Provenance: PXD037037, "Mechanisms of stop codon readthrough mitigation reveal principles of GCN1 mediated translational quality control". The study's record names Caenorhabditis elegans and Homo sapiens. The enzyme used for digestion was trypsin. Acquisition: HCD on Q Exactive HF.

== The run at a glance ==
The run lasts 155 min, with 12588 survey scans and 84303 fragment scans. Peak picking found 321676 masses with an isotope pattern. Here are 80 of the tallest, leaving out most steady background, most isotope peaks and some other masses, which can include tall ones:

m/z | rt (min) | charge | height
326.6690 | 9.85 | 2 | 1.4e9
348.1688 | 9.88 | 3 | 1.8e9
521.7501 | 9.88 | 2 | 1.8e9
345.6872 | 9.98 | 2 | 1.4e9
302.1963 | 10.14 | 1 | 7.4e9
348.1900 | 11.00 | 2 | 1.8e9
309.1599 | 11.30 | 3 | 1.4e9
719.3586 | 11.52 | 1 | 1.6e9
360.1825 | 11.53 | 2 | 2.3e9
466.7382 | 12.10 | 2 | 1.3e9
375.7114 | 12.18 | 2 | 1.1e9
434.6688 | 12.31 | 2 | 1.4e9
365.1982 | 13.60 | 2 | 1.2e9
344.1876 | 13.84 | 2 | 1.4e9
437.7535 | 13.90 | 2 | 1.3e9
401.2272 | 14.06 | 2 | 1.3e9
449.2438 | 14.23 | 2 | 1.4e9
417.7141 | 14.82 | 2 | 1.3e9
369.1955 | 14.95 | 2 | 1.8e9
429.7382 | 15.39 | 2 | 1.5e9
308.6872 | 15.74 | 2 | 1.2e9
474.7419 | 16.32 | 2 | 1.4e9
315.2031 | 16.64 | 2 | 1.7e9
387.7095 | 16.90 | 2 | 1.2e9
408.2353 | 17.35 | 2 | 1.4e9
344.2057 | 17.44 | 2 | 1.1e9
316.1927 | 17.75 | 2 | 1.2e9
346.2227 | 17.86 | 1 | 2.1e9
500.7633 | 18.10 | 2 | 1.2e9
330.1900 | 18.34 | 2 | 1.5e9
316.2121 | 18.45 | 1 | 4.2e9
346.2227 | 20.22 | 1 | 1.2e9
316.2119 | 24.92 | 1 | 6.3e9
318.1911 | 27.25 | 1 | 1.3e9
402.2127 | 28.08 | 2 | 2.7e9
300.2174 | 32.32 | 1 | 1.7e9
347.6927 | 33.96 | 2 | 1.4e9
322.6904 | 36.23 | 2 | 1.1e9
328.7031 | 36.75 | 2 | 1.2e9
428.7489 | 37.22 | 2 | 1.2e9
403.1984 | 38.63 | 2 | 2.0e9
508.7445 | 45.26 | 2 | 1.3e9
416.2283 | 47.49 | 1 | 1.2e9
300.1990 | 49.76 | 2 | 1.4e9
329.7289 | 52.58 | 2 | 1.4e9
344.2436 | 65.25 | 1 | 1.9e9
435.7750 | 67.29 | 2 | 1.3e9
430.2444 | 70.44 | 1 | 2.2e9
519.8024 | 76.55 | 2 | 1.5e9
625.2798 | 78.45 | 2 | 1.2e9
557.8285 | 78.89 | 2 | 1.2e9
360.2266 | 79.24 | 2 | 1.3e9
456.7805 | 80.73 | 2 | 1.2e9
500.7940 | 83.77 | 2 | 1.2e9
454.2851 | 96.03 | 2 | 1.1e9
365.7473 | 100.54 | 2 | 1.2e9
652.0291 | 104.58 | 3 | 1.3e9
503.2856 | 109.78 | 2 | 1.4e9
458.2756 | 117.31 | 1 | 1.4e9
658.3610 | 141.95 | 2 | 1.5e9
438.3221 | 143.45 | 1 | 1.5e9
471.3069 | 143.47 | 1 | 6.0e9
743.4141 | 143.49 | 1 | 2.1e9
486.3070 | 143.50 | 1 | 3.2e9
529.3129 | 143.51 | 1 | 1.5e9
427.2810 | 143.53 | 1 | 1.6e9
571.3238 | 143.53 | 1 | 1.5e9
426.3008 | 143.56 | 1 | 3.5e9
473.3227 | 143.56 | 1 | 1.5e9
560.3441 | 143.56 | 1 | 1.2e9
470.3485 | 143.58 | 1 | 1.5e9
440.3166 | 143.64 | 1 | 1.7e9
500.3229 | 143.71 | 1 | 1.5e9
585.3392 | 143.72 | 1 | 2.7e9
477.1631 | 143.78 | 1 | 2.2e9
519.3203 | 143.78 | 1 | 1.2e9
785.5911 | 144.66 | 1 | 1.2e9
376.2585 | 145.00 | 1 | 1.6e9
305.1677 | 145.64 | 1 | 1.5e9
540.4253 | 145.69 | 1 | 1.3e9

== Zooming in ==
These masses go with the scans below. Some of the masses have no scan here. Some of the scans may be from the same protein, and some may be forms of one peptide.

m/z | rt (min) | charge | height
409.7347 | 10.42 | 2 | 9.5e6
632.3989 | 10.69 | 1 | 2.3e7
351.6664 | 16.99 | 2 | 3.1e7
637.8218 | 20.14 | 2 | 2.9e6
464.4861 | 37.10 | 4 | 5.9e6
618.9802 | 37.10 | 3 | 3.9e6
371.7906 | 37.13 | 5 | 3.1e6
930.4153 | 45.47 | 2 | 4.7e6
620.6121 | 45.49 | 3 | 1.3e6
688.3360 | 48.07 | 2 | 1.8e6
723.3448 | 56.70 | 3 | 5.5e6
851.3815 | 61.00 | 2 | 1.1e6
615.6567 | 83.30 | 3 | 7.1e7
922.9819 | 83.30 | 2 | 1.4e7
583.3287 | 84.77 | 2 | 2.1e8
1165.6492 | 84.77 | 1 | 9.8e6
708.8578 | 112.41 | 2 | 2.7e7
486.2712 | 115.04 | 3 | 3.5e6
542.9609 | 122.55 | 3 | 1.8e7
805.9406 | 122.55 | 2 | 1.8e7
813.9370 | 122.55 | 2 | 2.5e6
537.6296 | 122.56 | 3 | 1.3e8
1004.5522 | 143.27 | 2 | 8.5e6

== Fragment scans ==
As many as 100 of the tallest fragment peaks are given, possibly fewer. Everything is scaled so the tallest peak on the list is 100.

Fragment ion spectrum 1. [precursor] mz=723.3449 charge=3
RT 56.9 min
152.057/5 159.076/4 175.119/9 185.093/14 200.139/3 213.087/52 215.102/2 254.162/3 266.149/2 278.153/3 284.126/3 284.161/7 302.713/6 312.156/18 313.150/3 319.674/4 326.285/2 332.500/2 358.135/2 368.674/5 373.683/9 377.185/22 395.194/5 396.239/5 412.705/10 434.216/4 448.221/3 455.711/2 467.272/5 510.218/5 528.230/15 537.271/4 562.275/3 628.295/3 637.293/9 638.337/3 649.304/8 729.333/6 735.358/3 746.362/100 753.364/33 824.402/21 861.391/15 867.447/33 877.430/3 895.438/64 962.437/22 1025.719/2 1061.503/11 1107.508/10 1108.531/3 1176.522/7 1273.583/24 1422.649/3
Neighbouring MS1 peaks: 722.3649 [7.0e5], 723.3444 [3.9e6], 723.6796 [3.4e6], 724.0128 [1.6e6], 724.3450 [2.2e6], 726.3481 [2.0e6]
Annotated peaks: y1 +R 175.119, y3 +MQ 434.216, y4 +Q 562.275, y5 +S 649.304, y6 +P 746.362, y6++ 373.683, y7 +D 861.391, y8 +T 962.437, y9 +V 1061.503, y10 +D 1176.522, y11 +P 1273.583, y11++ 637.293, b2 +RP 254.162, b4 +AA 396.239, b5 +A 467.272, b7 +GN 638.337, b7++ 319.674, b8 +D 753.364, b8++ 377.185, b9 +A 824.402, b9++ 412.705, b10 +A 895.438, b10++ 448.221, b12 +PD 1107.508, b15 +VTD 1422.649, y6-NH3 729.333, y11-H2O++ 628.295, b8-H2O 735.358, b8-NH3++ 368.674, b10-H2O 877.430, a10 867.447, internal PS 185.093, internal PD 213.087, internal DV 215.102, internal APD 284.126, internal PDV 312.156, internal PSQ 313.150, internal AGND 358.135, internal PDVTD 528.230
ID: RPAAAGNDAAPDVTDPSQMQR (99%)
Source protein: Mitochondrial import receptor subunit TOM20 homolog (tomm-20, Q19766)

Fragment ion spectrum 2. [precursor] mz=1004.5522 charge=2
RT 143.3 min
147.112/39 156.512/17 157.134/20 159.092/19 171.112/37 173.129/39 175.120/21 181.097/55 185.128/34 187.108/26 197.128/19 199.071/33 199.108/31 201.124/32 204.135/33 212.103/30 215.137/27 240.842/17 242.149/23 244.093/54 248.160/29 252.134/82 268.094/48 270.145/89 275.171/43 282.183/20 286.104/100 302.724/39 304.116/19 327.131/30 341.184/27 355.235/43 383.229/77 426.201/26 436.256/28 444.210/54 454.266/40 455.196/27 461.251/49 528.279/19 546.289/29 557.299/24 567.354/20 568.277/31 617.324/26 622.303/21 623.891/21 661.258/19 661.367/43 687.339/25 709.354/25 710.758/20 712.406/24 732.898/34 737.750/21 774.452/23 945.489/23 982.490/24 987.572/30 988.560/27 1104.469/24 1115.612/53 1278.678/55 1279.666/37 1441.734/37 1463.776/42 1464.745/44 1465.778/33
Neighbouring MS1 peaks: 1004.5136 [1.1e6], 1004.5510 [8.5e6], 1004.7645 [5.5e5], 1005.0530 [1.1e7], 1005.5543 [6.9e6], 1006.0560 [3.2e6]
Annotated peaks: y1 +K 147.112, y2 +G 204.135, y3 +A 275.171, y4 +W 461.251, y6 +SL 661.367, y7 +L 774.452, y10 +GGV 987.572, y12 +GA 1115.612, y13 +Y 1278.678, y14 +Y 1441.734, b2 +AL 185.128, b3 +P 282.183, b4 +T 383.229, b5 +A 454.266, b6 +L 567.354, y2-NH3 187.108, y5-NH3 557.299, b5-H2O 436.256, b7-H2O 712.406, a2 157.134, a4 355.235, internal PTA-H2O 252.134, internal PTA 270.145, internal YYGA 455.196, internal PTALY 546.289, internal PTALYY 709.354, immonium W 159.092
ID: ALPTALYYGAGGVLSLWAGK (99%)
Source protein: Cytochrome b-c1 complex subunit Rieske, mitochondrial (isp-1, O44512)

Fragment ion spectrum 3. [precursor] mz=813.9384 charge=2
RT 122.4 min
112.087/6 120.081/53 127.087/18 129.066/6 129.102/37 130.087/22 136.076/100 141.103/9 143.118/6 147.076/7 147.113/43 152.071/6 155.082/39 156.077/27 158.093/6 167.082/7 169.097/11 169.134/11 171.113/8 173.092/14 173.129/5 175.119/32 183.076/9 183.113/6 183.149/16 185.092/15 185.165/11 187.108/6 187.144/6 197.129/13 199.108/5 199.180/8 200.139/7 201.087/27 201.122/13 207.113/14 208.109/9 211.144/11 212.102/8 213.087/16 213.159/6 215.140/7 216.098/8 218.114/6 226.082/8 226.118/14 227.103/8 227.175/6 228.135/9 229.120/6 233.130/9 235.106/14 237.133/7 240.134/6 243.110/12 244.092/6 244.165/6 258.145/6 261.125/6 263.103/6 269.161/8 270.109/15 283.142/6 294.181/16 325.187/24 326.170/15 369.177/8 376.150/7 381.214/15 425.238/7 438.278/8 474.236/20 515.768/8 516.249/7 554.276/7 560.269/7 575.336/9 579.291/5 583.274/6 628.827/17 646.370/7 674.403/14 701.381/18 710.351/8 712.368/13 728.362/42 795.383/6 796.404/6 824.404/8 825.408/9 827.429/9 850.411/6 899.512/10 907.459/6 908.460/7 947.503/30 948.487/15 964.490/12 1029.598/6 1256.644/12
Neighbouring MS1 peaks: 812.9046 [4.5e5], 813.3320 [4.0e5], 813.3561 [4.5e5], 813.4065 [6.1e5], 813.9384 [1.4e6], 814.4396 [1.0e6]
Annotated peaks: y1 +K 147.113, y2 +F 294.181, y3 +S 381.214, y6 +P(ox)AY 728.362, y7 +V 827.429, y8 +H 964.490, y12++ 701.381, b2 +GP 155.082, b3 +A 226.118, b9 899.512, y1-H2O 129.102, y1-NH3 130.087, y6-H2O 710.351, y8-NH3++ 474.236, b3-H2O 208.109, a2 127.087, internal PLN 325.187, internal PLNLHV 674.403, immonium F 120.081, immonium Y 136.076
ID: GPAPLNLHVP(ox)AYSFK (60%)
Source protein: Cytochrome b-c1 complex subunit Rieske, mitochondrial (isp-1, O44512), if the peptide is right

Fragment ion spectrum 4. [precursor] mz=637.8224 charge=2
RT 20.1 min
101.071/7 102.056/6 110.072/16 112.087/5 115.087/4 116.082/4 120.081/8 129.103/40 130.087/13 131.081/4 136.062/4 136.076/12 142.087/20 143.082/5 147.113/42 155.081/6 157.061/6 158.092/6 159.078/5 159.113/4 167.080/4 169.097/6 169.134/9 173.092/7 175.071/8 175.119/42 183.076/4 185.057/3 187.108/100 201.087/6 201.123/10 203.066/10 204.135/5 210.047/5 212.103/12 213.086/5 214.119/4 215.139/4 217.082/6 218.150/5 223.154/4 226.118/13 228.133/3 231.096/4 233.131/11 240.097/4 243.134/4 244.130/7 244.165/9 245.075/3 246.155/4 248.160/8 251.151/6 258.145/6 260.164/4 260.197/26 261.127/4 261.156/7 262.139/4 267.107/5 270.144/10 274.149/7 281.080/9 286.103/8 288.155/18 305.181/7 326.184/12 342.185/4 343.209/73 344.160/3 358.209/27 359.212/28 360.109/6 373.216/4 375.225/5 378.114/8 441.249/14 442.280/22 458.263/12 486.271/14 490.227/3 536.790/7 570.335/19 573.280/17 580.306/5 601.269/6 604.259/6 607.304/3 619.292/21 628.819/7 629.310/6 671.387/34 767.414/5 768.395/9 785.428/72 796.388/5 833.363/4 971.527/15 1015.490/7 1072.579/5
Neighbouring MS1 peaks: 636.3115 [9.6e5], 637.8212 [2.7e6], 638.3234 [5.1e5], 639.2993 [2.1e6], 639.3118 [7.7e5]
Annotated peaks: y1 +R 175.119, y2 +A 246.155, y3 +P 343.209, y4 +V 442.280, y5 +Q 570.335, y6 +T 671.387, y7 +N 785.428, y8 +K(cm) 971.527, y8++ 486.271, y9 +T 1072.579, y9++ 536.790, y10++ +S 580.306, b2 +DS 203.066, b5 +TK(cm)N 604.259, b7 +TQ 833.363, y1-NH3 158.092, y3-NH3 326.184, y7-H2O 767.414, y7-NH3 768.395, b2-H2O 185.057, b3-H2O 286.103, a2 175.071, parent-H2O++ 628.819, parent-NH3++ 629.310, immonium Q 101.071, immonium R-NH3 112.087
ID: DSTK(cm)NTQVPAR (75%)
Source protein: Cytochrome b-c1 complex subunit Rieske, mitochondrial (isp-1, O44512), if the peptide is right

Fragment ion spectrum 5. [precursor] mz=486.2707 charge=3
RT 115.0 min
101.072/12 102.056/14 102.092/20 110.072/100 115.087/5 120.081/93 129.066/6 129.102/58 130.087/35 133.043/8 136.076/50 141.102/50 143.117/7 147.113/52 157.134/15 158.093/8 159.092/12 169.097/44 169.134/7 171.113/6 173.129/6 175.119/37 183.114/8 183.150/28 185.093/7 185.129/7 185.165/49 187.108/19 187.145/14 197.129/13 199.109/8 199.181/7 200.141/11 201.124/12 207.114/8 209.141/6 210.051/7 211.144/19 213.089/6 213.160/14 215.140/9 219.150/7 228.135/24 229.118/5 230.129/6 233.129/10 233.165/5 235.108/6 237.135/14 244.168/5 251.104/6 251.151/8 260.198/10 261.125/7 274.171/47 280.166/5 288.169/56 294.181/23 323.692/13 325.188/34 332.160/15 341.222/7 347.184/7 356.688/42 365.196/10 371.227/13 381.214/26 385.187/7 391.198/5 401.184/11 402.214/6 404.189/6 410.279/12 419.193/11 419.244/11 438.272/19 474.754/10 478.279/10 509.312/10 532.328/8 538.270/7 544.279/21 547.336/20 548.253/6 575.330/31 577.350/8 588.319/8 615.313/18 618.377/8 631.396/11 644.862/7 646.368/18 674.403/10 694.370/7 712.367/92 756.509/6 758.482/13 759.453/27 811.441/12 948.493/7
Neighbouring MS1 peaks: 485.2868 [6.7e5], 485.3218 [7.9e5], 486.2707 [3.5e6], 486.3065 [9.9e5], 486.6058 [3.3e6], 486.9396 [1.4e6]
Annotated peaks: y1 +K 147.113, y2 +F 294.181, y3 +S 381.214, y4 +Y 544.279, y5 +A 615.313, y6 +P 712.367, y6++ 356.688, y7 +V 811.441, y8 +H 948.493, y8++ 474.754, y10++ +NL 588.319, y11++ +L 644.862, b2 +AP 169.097, b5 +LNL 509.312, b6 +H 646.368, b6++ 323.692, y1-H2O 129.102, y1-NH3 130.087, a2 141.102, a6 618.377, internal VP-CO 169.134, internal PL-CO 183.150, internal VP 197.129, internal LN-CO 200.141, internal AY-CO 207.114, internal HV-CO 209.141, internal PL 211.144, internal LN 228.135, internal AY 235.108, internal HV 237.135, internal YS 251.104, internal LH 251.151, internal PLN 325.188, internal PAY 332.160, internal LNL 341.222, internal NLH 365.196, internal PAYS 419.193, internal PLNL 438.272, internal LNLH 478.279, internal PLNLH 575.330, internal PLNLHV 674.403, immonium H 110.072, immonium F 120.081, immonium Y 136.076
ID: APLNLHVPAYSFK (99%)
Source protein: Cytochrome b-c1 complex subunit Rieske, mitochondrial (isp-1, O44512)

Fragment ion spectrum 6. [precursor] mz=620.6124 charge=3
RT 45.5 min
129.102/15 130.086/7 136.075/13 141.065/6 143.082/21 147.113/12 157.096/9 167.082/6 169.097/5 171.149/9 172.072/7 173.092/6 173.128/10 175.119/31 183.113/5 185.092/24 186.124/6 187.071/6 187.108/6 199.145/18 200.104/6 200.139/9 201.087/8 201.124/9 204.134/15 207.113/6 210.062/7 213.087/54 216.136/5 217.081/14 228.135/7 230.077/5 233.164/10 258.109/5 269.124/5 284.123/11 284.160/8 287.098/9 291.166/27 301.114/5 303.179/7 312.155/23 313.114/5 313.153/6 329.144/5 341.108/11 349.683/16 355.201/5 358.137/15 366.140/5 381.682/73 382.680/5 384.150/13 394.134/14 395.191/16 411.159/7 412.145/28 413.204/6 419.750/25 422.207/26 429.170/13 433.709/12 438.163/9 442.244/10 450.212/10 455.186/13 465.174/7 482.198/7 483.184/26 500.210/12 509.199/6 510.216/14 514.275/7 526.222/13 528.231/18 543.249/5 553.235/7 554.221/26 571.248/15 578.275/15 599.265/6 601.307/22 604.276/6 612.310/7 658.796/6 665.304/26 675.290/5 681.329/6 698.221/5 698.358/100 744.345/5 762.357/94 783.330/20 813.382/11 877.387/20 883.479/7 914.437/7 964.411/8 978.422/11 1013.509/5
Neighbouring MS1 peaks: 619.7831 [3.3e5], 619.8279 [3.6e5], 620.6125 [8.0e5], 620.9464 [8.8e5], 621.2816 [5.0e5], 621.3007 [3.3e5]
Annotated peaks: y1 +R 175.119, y2 +Q 303.179, y3 +M(ox) 450.212, y4 +Q 578.275, y5 +S 665.304, y6 +P 762.357, y6++ 381.682, y7 +D 877.387, y8 +T 978.422, b2 +AA 143.082, b3 +G 200.104, b5 +ND 429.170, b6 +A 500.210, b7 +A 571.248, b9 +PD 783.330, y4-CH4SO 514.275, y5-CH4SO 601.307, y6-CH4SO 698.358, y6-H2O 744.345, y6-CH4SO++ 349.683, y7-CH4SO 813.382, y8-CH4SO 914.437, y9-CH4SO 1013.509, b5-H2O 411.159, b5-NH3 412.145, b6-H2O 482.198, b6-NH3 483.184, b7-H2O 553.235, b7-NH3 554.221, a7 543.249, internal DAA 258.109, internal APD 284.123, internal GND 287.098, internal NDA 301.114, internal PDV 312.155, internal PSQ 313.153, internal AGND 358.137, internal PDVT 413.204, internal PDVTD 528.231
ID: AAGNDAAPDVTDPSQM(ox)QR (99%)
Source protein: Mitochondrial import receptor subunit TOM20 homolog (tomm-20, Q19766)

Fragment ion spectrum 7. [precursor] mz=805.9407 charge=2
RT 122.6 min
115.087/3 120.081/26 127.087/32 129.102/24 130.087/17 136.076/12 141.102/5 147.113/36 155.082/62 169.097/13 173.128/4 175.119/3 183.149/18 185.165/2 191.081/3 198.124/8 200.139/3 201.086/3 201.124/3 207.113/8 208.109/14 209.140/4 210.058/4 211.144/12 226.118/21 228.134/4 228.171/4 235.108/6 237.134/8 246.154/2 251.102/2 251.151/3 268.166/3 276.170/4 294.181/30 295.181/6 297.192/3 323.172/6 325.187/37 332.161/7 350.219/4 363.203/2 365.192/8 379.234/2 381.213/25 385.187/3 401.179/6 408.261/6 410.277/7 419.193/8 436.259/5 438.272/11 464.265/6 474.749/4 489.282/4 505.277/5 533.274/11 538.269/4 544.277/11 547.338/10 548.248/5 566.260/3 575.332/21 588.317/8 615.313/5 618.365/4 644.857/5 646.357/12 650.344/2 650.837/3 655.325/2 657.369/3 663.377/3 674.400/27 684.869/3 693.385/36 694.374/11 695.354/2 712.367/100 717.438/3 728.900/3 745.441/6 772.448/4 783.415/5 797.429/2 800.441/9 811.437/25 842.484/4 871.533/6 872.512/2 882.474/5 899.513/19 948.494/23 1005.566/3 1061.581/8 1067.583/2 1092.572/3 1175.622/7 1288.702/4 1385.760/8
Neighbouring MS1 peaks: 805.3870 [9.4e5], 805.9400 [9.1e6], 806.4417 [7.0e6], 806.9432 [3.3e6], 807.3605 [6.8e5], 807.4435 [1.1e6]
Compared with scan 5, this peptide measures about 154.08 Da heavier. Shared peaks include that scan's y4, y5, y6, y7, y8, y8++, y10++ and y11++. Moved by the same mass: that scan's b2 to 323.172 (b4 here), b5 to 663.377 (b7 here), b6 to 800.441 (b8 here).
Annotated peaks: y1 +K 147.113, y2 +F 294.181, y3 +S 381.213, y4 +Y 544.277, y5 +A 615.313, y6 +P 712.367, y7 +V 811.437, y8 +H 948.494, y8++ 474.749, y9 +L 1061.581, y10 +N 1175.622, y10++ 588.317, y11 +L 1288.702, y11++ 644.857, y12 +P 1385.760, y12++ 693.385, y13++ +A 728.900, b2 +GP 155.082, b3 +A 226.118, b4 +P 323.172, b5 +L 436.259, b7 +NL 663.377, b8 +H 800.441, b9 +V 899.513, y1-H2O 129.102, y1-NH3 130.087, y2-H2O 276.170, y3-H2O 363.203, y12-NH3++ 684.869, b3-H2O 208.109, b6-NH3 533.274, b7-NH3 646.357, b8-NH3 783.415, b9-NH3 882.474, b13-H2O++ 650.344, b13-NH3++ 650.837, a2 127.087, a3 198.124, a5 408.261, a8 772.448, parent-NH3++ 797.429, internal PA-CO 141.102, internal PA 169.097, internal PL-CO 183.149, internal LN-CO 200.139, internal AY-CO 207.113, internal HV-CO 209.140, internal PL 211.144, internal LN 228.134, internal AY 235.108, internal HV 237.134, internal YS 251.102, internal LH 251.151, internal VPA 268.166, internal PLN 325.187, internal PAY 332.161, internal LHV 350.219, internal NLH 365.192, internal PAPL 379.234, internal PAYS 419.193, internal PLNL 438.272, internal NLHV 464.265, internal PAYSF 566.260, internal PLNLH 575.332, internal PLNLHV 674.400, immonium F 120.081, immonium Y 136.076
ID: GPAPLNLHVPAYSFK (99%)
Source protein: Cytochrome b-c1 complex subunit Rieske, mitochondrial (isp-1, O44512)

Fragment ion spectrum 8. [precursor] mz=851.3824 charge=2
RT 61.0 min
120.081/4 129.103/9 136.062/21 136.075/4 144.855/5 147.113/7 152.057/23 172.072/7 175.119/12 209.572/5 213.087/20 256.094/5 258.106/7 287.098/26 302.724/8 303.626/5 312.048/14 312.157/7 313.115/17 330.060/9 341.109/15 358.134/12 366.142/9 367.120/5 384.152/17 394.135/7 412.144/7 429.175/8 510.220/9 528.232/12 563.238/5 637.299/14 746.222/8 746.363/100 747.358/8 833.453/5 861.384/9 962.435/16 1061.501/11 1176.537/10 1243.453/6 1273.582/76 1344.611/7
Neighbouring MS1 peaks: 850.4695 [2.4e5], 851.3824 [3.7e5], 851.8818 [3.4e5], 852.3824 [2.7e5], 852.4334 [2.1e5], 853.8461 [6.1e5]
Compared with scan 1, the neutral mass is about 466.26 Da lighter. Recurring here: that scan's y1, y6, y7, y8, y9, y10, y11 and y11++. Moved by the same mass: that scan's b7 to 172.072 (b2 here), b8 to 287.098 (b3 here), b9 to 358.134 (b4 here), b10 to 429.175 (b5 here).
Annotated peaks: y1 +R 175.119, y6 746.363, y7 +D 861.384, y8 +T 962.435, y9 +V 1061.501, y10 +D 1176.537, y11 +P 1273.582, y11++ 637.299, y12 +A 1344.611, b2 +GN 172.072, b3 +D 287.098, b4 +A 358.134, b5 +A 429.175, b4-NH3 341.109, b5-NH3 412.144, internal PD 213.087, internal DAA 258.106, internal PDV 312.157, internal PDVTD 528.232
ID: GNDAAPDVTDPSQMQR (99%)
Source protein: Mitochondrial import receptor subunit TOM20 homolog (tomm-20, Q19766)

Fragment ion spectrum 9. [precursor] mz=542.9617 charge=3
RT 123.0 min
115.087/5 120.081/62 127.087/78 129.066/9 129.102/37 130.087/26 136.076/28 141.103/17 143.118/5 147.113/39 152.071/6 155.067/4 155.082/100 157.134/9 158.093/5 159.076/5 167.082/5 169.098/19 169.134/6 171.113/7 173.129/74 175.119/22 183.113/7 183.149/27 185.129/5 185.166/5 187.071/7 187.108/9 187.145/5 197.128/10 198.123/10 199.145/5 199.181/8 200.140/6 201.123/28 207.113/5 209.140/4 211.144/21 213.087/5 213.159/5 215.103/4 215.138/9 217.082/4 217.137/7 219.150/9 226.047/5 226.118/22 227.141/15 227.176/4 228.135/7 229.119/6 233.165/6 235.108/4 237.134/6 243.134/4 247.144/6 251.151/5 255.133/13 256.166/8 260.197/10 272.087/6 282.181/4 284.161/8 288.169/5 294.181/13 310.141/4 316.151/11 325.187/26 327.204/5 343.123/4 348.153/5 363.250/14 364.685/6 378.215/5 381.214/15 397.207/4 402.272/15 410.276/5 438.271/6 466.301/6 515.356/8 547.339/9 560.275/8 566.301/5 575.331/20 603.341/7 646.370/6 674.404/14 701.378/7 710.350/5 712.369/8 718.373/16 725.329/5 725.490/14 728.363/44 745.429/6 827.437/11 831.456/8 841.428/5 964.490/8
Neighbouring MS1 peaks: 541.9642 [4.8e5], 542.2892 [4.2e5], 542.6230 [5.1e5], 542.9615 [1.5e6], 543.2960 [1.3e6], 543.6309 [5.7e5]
Compared with scan 7, this peptide measures about 16.00 Da heavier. Recurring here: scan 7's b2, b3, y1, y2 and y3. Moved by the same mass, divided by the ion's charge: scan 7's y6 to 728.363, y7 to 827.437, y8 to 964.490, y12++ to 701.378.
Annotated peaks: y1 +K 147.113, y2 +F 294.181, y3 +S 381.214, y6 +P(ox)AY 728.363, y6++ 364.685, y7 +V 827.437, y8 +H 964.490, y12++ 701.378, b2 +GP 155.082, b3 +A 226.118, y1-H2O 129.102, y1-NH3 130.087, y6-H2O 710.350, a2 127.087, a3 198.123, internal APL 282.181, internal VP(ox)A 284.161, internal PLN 325.187, internal P(ox)AY 348.153, internal PLNL 438.271, internal PLNLH 575.331, internal PLNLHV 674.404, immonium F 120.081, immonium Y 136.076
ID: GPAPLNLHVP(ox)AYSFK (60%)
Source protein: Cytochrome b-c1 complex subunit Rieske, mitochondrial (isp-1, O44512), if the peptide is right

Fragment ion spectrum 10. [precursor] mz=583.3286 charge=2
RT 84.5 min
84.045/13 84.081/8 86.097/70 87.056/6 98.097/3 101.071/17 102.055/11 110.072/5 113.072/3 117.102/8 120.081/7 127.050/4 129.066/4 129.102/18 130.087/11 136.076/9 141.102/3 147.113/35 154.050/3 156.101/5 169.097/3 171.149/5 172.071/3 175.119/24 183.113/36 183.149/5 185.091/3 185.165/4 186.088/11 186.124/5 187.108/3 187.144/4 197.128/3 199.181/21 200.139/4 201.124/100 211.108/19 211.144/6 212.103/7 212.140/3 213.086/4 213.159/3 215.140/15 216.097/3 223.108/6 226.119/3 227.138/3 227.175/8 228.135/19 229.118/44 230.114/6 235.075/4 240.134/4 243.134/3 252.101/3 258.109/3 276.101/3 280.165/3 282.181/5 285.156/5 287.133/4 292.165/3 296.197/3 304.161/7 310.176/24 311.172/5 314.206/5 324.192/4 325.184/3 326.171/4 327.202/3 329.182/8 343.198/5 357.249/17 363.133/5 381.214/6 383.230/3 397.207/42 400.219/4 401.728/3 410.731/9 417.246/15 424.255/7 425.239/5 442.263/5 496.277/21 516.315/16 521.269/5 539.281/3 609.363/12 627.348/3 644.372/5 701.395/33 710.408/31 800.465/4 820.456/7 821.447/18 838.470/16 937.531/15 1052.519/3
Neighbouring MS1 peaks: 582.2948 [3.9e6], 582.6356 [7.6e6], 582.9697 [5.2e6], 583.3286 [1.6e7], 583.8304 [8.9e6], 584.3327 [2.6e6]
Annotated peaks: y1 +K 147.113, y2 +Y 310.176, y3 +S 397.207, y4 +V 496.277, y5 +L 609.363, y6 +T 710.408, y7 +Q 838.470, y8 +V 937.531, b2 +EV 229.118, y1-H2O 129.102, y1-NH3 130.087, y2-H2O 292.165, y7-H2O 820.456, y7-NH3 821.447, y7-H2O++ 410.731, b2-H2O 211.108, b5-H2O 539.281, a1 102.055, a2 201.124, internal VS-H2O 169.097, internal LV-CO 185.165, internal VS 187.108, internal TL-CO 187.144, internal TL-H2O 197.128, internal VQ-CO 200.139, internal QT-H2O 212.103, internal LV 213.159, internal TL 215.140, internal VQ 228.135, internal QT 230.114, internal VQT-H2O 311.172, internal QTL-H2O 325.184, internal VVQ 327.202, internal VQT 329.182, internal QTL 343.198, internal VQTL 442.263, immonium E-H2O 84.045, immonium K-NH3 84.081, immonium L/I 86.097, immonium Q 101.071, immonium Y 136.076
ID: EVVQTLVSYK (99%)
Source protein: Cytochrome b-c1 complex subunit Rieske, mitochondrial (isp-1, O44512)
Likely also present: IISM(ox)QEGGNVGQVLER, charge 3, m/z 582.64; its peaks: y1 175.119, b2 227.175, y2 304.161, b3 314.206, y3 417.246, y4 516.315, y5 644.372, y6 701.395, y7 800.465

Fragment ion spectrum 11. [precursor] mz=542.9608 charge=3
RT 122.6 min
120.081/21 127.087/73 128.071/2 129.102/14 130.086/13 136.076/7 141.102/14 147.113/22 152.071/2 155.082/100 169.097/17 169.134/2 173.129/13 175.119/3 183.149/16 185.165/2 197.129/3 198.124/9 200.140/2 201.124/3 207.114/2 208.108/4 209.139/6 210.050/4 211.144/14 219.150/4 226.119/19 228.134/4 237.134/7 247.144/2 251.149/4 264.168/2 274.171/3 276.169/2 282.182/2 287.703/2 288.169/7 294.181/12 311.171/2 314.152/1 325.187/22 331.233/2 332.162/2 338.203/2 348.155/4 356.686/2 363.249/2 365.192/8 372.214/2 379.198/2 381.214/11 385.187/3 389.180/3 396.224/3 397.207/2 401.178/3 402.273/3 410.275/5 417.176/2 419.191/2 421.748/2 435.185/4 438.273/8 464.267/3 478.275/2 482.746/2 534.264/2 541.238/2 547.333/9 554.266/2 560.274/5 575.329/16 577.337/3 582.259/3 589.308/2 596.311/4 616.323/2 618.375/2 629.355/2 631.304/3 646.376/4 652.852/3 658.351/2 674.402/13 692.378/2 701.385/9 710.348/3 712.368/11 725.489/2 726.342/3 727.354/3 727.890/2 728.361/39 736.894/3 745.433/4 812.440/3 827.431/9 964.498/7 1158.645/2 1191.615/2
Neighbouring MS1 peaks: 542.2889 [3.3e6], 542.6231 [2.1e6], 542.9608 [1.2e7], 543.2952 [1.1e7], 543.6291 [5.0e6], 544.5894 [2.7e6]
Annotated peaks: none made
ID: no peptide assigned

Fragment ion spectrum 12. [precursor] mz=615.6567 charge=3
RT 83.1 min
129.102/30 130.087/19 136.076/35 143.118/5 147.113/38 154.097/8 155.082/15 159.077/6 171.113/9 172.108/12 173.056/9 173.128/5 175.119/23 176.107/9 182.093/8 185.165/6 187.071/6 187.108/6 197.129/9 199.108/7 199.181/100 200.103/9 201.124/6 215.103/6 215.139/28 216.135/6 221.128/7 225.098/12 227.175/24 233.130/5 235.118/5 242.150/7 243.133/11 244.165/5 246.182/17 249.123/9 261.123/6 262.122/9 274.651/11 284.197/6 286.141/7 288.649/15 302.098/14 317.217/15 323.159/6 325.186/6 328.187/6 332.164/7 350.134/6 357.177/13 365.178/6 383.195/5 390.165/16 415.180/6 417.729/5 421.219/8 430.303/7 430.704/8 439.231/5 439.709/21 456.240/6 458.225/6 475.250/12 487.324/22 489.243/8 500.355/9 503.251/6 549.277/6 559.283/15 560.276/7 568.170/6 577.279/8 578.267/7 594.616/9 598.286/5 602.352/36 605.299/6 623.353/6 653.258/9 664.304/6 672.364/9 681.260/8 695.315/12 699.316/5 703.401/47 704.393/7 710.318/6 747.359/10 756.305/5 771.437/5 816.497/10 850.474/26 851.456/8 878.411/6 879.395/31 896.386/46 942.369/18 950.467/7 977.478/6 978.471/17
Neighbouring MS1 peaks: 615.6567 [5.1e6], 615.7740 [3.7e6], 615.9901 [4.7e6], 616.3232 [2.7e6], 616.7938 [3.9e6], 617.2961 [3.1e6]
Annotated peaks: y1 +K 147.113, y2 +V 246.182, y3 +A 317.217, y4 +L 430.303, y5 +G 487.324, y5++ 244.165, y6 +N(deam) 602.352, y7 +T 703.401, y8 +F 850.474, b2 +QA 200.103, y1-H2O 129.102, y1-NH3 130.087, b2-H2O 182.093, b5-H2O 439.231, b6-NH3 577.279, b6-H2O++ 288.649, b7-NH3 664.304, b7-H2O++ 332.164, b10-H2O 878.411, b10-NH3 879.395, b10-H2O++ 439.709, b11-H2O 977.478, b11-NH3 978.471, b11-H2O++ 489.243, a2 172.108, internal AAV 242.150, internal LAV 284.197, internal N(deam)GL 286.141, internal N(deam)GLA 357.177
ID: QAAVSHSTGGVFTN(deam)GLAVK (99%)
Source protein: Cytochrome b-c1 complex subunit Rieske, mitochondrial (isp-1, O44512)

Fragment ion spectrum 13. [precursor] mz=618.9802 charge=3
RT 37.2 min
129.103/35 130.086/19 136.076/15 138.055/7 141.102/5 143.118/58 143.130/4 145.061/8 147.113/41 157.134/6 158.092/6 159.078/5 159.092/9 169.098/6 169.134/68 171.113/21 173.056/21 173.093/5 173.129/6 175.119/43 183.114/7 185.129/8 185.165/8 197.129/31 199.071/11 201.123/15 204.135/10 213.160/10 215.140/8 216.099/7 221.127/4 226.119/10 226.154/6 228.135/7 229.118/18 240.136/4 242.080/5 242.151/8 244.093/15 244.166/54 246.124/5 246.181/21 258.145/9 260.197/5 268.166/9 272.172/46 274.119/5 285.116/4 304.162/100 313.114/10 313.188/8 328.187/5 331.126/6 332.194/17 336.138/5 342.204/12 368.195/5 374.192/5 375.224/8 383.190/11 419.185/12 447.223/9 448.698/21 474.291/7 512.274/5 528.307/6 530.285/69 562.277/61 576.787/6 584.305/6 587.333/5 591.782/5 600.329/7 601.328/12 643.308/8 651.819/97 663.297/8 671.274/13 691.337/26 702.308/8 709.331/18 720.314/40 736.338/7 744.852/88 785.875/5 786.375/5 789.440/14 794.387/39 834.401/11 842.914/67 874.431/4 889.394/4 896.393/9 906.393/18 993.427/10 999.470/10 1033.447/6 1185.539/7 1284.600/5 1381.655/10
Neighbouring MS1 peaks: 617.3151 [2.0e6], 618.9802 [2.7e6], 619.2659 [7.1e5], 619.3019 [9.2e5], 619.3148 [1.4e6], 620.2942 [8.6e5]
Annotated peaks: y1 +R 175.119, y2 +E 304.162, y3 +D 419.185, y5 +HD 671.274, y5++ 336.138, y7 +PQ 896.393, y7++ 448.698, y8 +H 1033.447, y10++ +LR 651.819, y11++ +D 709.331, y12++ +A 744.852, y13++ +V 794.387, y14++ +P 842.914, y14+++ 562.277, b2 +AV 171.113, b3 +P 268.166, y1-NH3 158.092, y10-NH3++ 643.308, y12-NH3++ 736.338, y13-NH3++ 785.875, y14-NH3++ 834.401, a2 143.118, internal PVAD 383.190, y13-NH3++ isotope 786.375
ID: AVPVADLRHPQHDDER (99%)
Source protein: Cytochrome b-c1 complex subunit Rieske, mitochondrial (isp-1, O44512)

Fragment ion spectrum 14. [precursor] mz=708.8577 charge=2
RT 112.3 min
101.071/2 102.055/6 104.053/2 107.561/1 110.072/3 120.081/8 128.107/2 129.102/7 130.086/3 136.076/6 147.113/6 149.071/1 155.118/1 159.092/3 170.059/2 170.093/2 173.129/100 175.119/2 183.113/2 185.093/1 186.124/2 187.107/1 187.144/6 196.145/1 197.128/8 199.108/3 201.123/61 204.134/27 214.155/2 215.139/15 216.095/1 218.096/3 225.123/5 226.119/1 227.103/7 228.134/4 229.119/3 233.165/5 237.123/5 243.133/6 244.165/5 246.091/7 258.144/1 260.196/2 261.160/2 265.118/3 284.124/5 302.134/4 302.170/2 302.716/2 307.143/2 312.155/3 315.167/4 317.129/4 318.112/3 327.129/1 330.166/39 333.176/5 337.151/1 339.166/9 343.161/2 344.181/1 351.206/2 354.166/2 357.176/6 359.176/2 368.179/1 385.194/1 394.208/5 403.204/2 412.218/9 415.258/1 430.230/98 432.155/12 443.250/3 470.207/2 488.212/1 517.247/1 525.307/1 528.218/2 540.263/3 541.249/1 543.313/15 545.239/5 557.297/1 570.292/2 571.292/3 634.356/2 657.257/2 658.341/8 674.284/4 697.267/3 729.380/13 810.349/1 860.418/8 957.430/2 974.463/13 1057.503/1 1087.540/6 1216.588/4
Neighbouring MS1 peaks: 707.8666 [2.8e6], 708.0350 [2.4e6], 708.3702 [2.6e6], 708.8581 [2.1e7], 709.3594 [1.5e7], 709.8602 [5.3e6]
Annotated peaks: y1 +K 147.113, y2 +G 204.134, y3 +E 333.176, y4 +P 430.230, y5 +I 543.313, y6 +D 658.341, y7 +A 729.380, y8 +M 860.418, y9 +N 974.463, y10 +I 1087.540, y11 +E 1216.588, b2 +SI 201.123, b3 +E 330.166, b4 +I 443.250, b5 +N 557.297, y1-H2O 129.102, y1-NH3 130.086, y2-H2O 186.124, y2-NH3 187.107, y3-H2O 315.167, y4-H2O 412.218, y5-H2O 525.307, y9-NH3 957.430, b2-H2O 183.113, b3-H2O 312.155, b5-NH3 540.263, a2 173.129, a3 302.170, a4 415.258, internal PE-CO 199.108, internal IE-CO 215.139, internal NM-CO 218.096, internal IE-H2O 225.123, internal PE 227.103, internal IN 228.134, internal DI 229.119, internal IE 243.133, internal NM 246.091, internal PEG 284.124, internal NMA 317.129, internal MAD 318.112, internal EIN-H2O 339.166, internal EIN 357.176, internal INM 359.176, internal NMAD 432.155, immonium E 102.055, immonium M 104.053
ID: SIEINMADIPEGK (99%)
Source protein: Cytochrome b-c1 complex subunit Rieske, mitochondrial (isp-1, O44512)

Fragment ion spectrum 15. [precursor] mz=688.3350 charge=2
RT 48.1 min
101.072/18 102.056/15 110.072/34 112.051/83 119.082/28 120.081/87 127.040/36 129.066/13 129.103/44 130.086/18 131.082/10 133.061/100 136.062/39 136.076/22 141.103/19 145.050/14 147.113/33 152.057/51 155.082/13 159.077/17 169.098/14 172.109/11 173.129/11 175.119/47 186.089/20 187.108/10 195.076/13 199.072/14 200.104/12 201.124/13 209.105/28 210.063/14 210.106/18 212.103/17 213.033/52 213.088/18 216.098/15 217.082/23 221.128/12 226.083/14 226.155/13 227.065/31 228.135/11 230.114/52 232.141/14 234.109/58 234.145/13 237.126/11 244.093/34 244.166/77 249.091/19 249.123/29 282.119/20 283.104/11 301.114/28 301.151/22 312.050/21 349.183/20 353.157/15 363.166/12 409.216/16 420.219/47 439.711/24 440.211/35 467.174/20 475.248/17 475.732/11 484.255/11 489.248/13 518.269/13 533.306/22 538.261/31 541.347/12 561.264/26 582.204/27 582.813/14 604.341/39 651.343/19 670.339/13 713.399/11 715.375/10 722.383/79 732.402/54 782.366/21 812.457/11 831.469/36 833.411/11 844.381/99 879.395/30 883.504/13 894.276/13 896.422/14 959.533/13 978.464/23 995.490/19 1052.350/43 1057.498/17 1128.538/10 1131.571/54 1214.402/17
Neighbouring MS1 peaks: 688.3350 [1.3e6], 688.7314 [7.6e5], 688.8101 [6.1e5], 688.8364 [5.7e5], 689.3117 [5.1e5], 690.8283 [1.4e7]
Relative to scan 12, this peptide measures about 469.29 Da lighter. Recurring here: that scan's b2. Shifted by that mass: scan 12's y6 to 133.061 (y1 here), y7 to 234.109 (y2 here).
Annotated peaks: y1 +N 133.061, y2 +T 234.109, b2 +QA 200.104, b10 896.422, b11 +V 995.490, y2-H2O 216.098, y2-NH3 217.082, y3-H2O 363.166, b5-NH3 440.211, b10-NH3 879.395, b10-H2O++ 439.711, b11-NH3 978.464, b11-H2O++ 489.248, a1 101.072, a2 172.109, immonium H 110.072, immonium F 120.081
ID: QAAVSHSTGGVFTN (85%)
Source protein: Cytochrome b-c1 complex subunit Rieske, mitochondrial (isp-1, O44512)

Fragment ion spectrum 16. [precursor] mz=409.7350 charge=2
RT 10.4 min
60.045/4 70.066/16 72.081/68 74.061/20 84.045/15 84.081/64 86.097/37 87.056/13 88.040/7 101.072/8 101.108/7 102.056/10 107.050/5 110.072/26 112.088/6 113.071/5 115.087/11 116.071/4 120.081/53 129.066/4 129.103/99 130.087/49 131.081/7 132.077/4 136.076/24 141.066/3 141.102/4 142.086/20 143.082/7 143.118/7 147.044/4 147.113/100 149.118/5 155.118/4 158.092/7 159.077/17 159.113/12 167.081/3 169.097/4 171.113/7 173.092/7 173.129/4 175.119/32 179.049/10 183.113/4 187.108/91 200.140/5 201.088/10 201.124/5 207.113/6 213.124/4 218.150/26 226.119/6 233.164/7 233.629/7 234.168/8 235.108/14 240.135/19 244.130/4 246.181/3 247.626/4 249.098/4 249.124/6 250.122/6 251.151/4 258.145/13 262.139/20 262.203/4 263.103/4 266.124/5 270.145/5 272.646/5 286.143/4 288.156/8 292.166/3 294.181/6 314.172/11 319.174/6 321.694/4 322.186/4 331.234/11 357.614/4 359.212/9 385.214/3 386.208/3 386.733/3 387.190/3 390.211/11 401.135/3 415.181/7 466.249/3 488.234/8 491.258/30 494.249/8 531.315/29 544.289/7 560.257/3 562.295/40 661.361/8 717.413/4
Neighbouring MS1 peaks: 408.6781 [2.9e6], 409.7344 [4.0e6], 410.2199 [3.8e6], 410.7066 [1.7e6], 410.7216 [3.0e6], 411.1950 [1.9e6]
Annotated peaks: y1 +K 147.113, y2 +A 218.150, y3 +I 331.234, y5 +AE 531.315, y6 +K(cm) 717.413, y6++ 359.212, b2 +TK(cm) 288.156, b4 +AE 488.234, y1-H2O 129.103, y1-NH3 130.087, y2-H2O 200.140, y2-NH3 201.124, b2-H2O 270.145, a1 74.061, internal AEI 314.172, internal K(cm)AE 387.190, immonium E-H2O 84.045, immonium K-NH3 84.081, immonium L/I 86.097, immonium K 101.108, immonium E 102.056
ID: TK(cm)AEIAK (75%)
Source protein: Cytochrome b-c1 complex subunit Rieske, mitochondrial (isp-1, O44512), if the peptide is right

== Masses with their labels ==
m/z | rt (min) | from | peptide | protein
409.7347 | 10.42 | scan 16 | TK(cm)AEIAK (uncertain) | isp-1, if the peptide is right
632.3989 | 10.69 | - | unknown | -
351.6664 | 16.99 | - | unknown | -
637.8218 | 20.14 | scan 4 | DSTK(cm)NTQVPAR (uncertain) | isp-1, if the peptide is right
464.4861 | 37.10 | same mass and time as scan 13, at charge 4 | AVPVADLRHPQHDDER | isp-1
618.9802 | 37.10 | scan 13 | AVPVADLRHPQHDDER | isp-1
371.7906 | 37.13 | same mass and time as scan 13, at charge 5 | AVPVADLRHPQHDDER | isp-1
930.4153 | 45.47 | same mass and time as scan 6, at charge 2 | AAGNDAAPDVTDPSQM(ox)QR | tomm-20
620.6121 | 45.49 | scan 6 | AAGNDAAPDVTDPSQM(ox)QR | tomm-20
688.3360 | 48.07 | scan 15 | QAAVSHSTGGVFTN | isp-1
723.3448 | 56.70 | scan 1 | RPAAAGNDAAPDVTDPSQMQR | tomm-20
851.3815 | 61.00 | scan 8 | GNDAAPDVTDPSQMQR | tomm-20
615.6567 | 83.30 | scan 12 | QAAVSHSTGGVFTN(deam)GLAVK | isp-1
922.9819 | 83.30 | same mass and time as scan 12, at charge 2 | QAAVSHSTGGVFTN(deam)GLAVK | isp-1
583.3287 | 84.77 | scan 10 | EVVQTLVSYK | isp-1
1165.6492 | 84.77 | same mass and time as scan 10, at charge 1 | EVVQTLVSYK | isp-1
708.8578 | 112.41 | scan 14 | SIEINMADIPEGK | isp-1
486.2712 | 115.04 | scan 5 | APLNLHVPAYSFK | isp-1
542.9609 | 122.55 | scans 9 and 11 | GPAPLNLHVP(ox)AYSFK (uncertain) | isp-1, if the peptide is right
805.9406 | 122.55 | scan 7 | GPAPLNLHVPAYSFK | isp-1
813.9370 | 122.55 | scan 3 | GPAPLNLHVP(ox)AYSFK (uncertain) | isp-1, if the peptide is right
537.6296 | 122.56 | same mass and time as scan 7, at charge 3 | GPAPLNLHVPAYSFK | isp-1
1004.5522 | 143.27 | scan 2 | ALPTALYYGAGGVLSLWAGK | isp-1

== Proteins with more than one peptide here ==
- Scans 1, 6 and 8: 3 peptides of Mitochondrial import receptor subunit TOM20 homolog (tomm-20, Q19766). These scans cover residues 62-82 of its 188 residues.
- Scans 2, 5, 7, 10, 12, 13, 14 and 15: 8 peptides of Cytochrome b-c1 complex subunit Rieske, mitochondrial (isp-1, O44512). These scans cover residues 51-69, 112-141, 152-164, 190-205 and 253-267 of its 276 residues. Scans 3, 4, 9 and 16 may belong here too.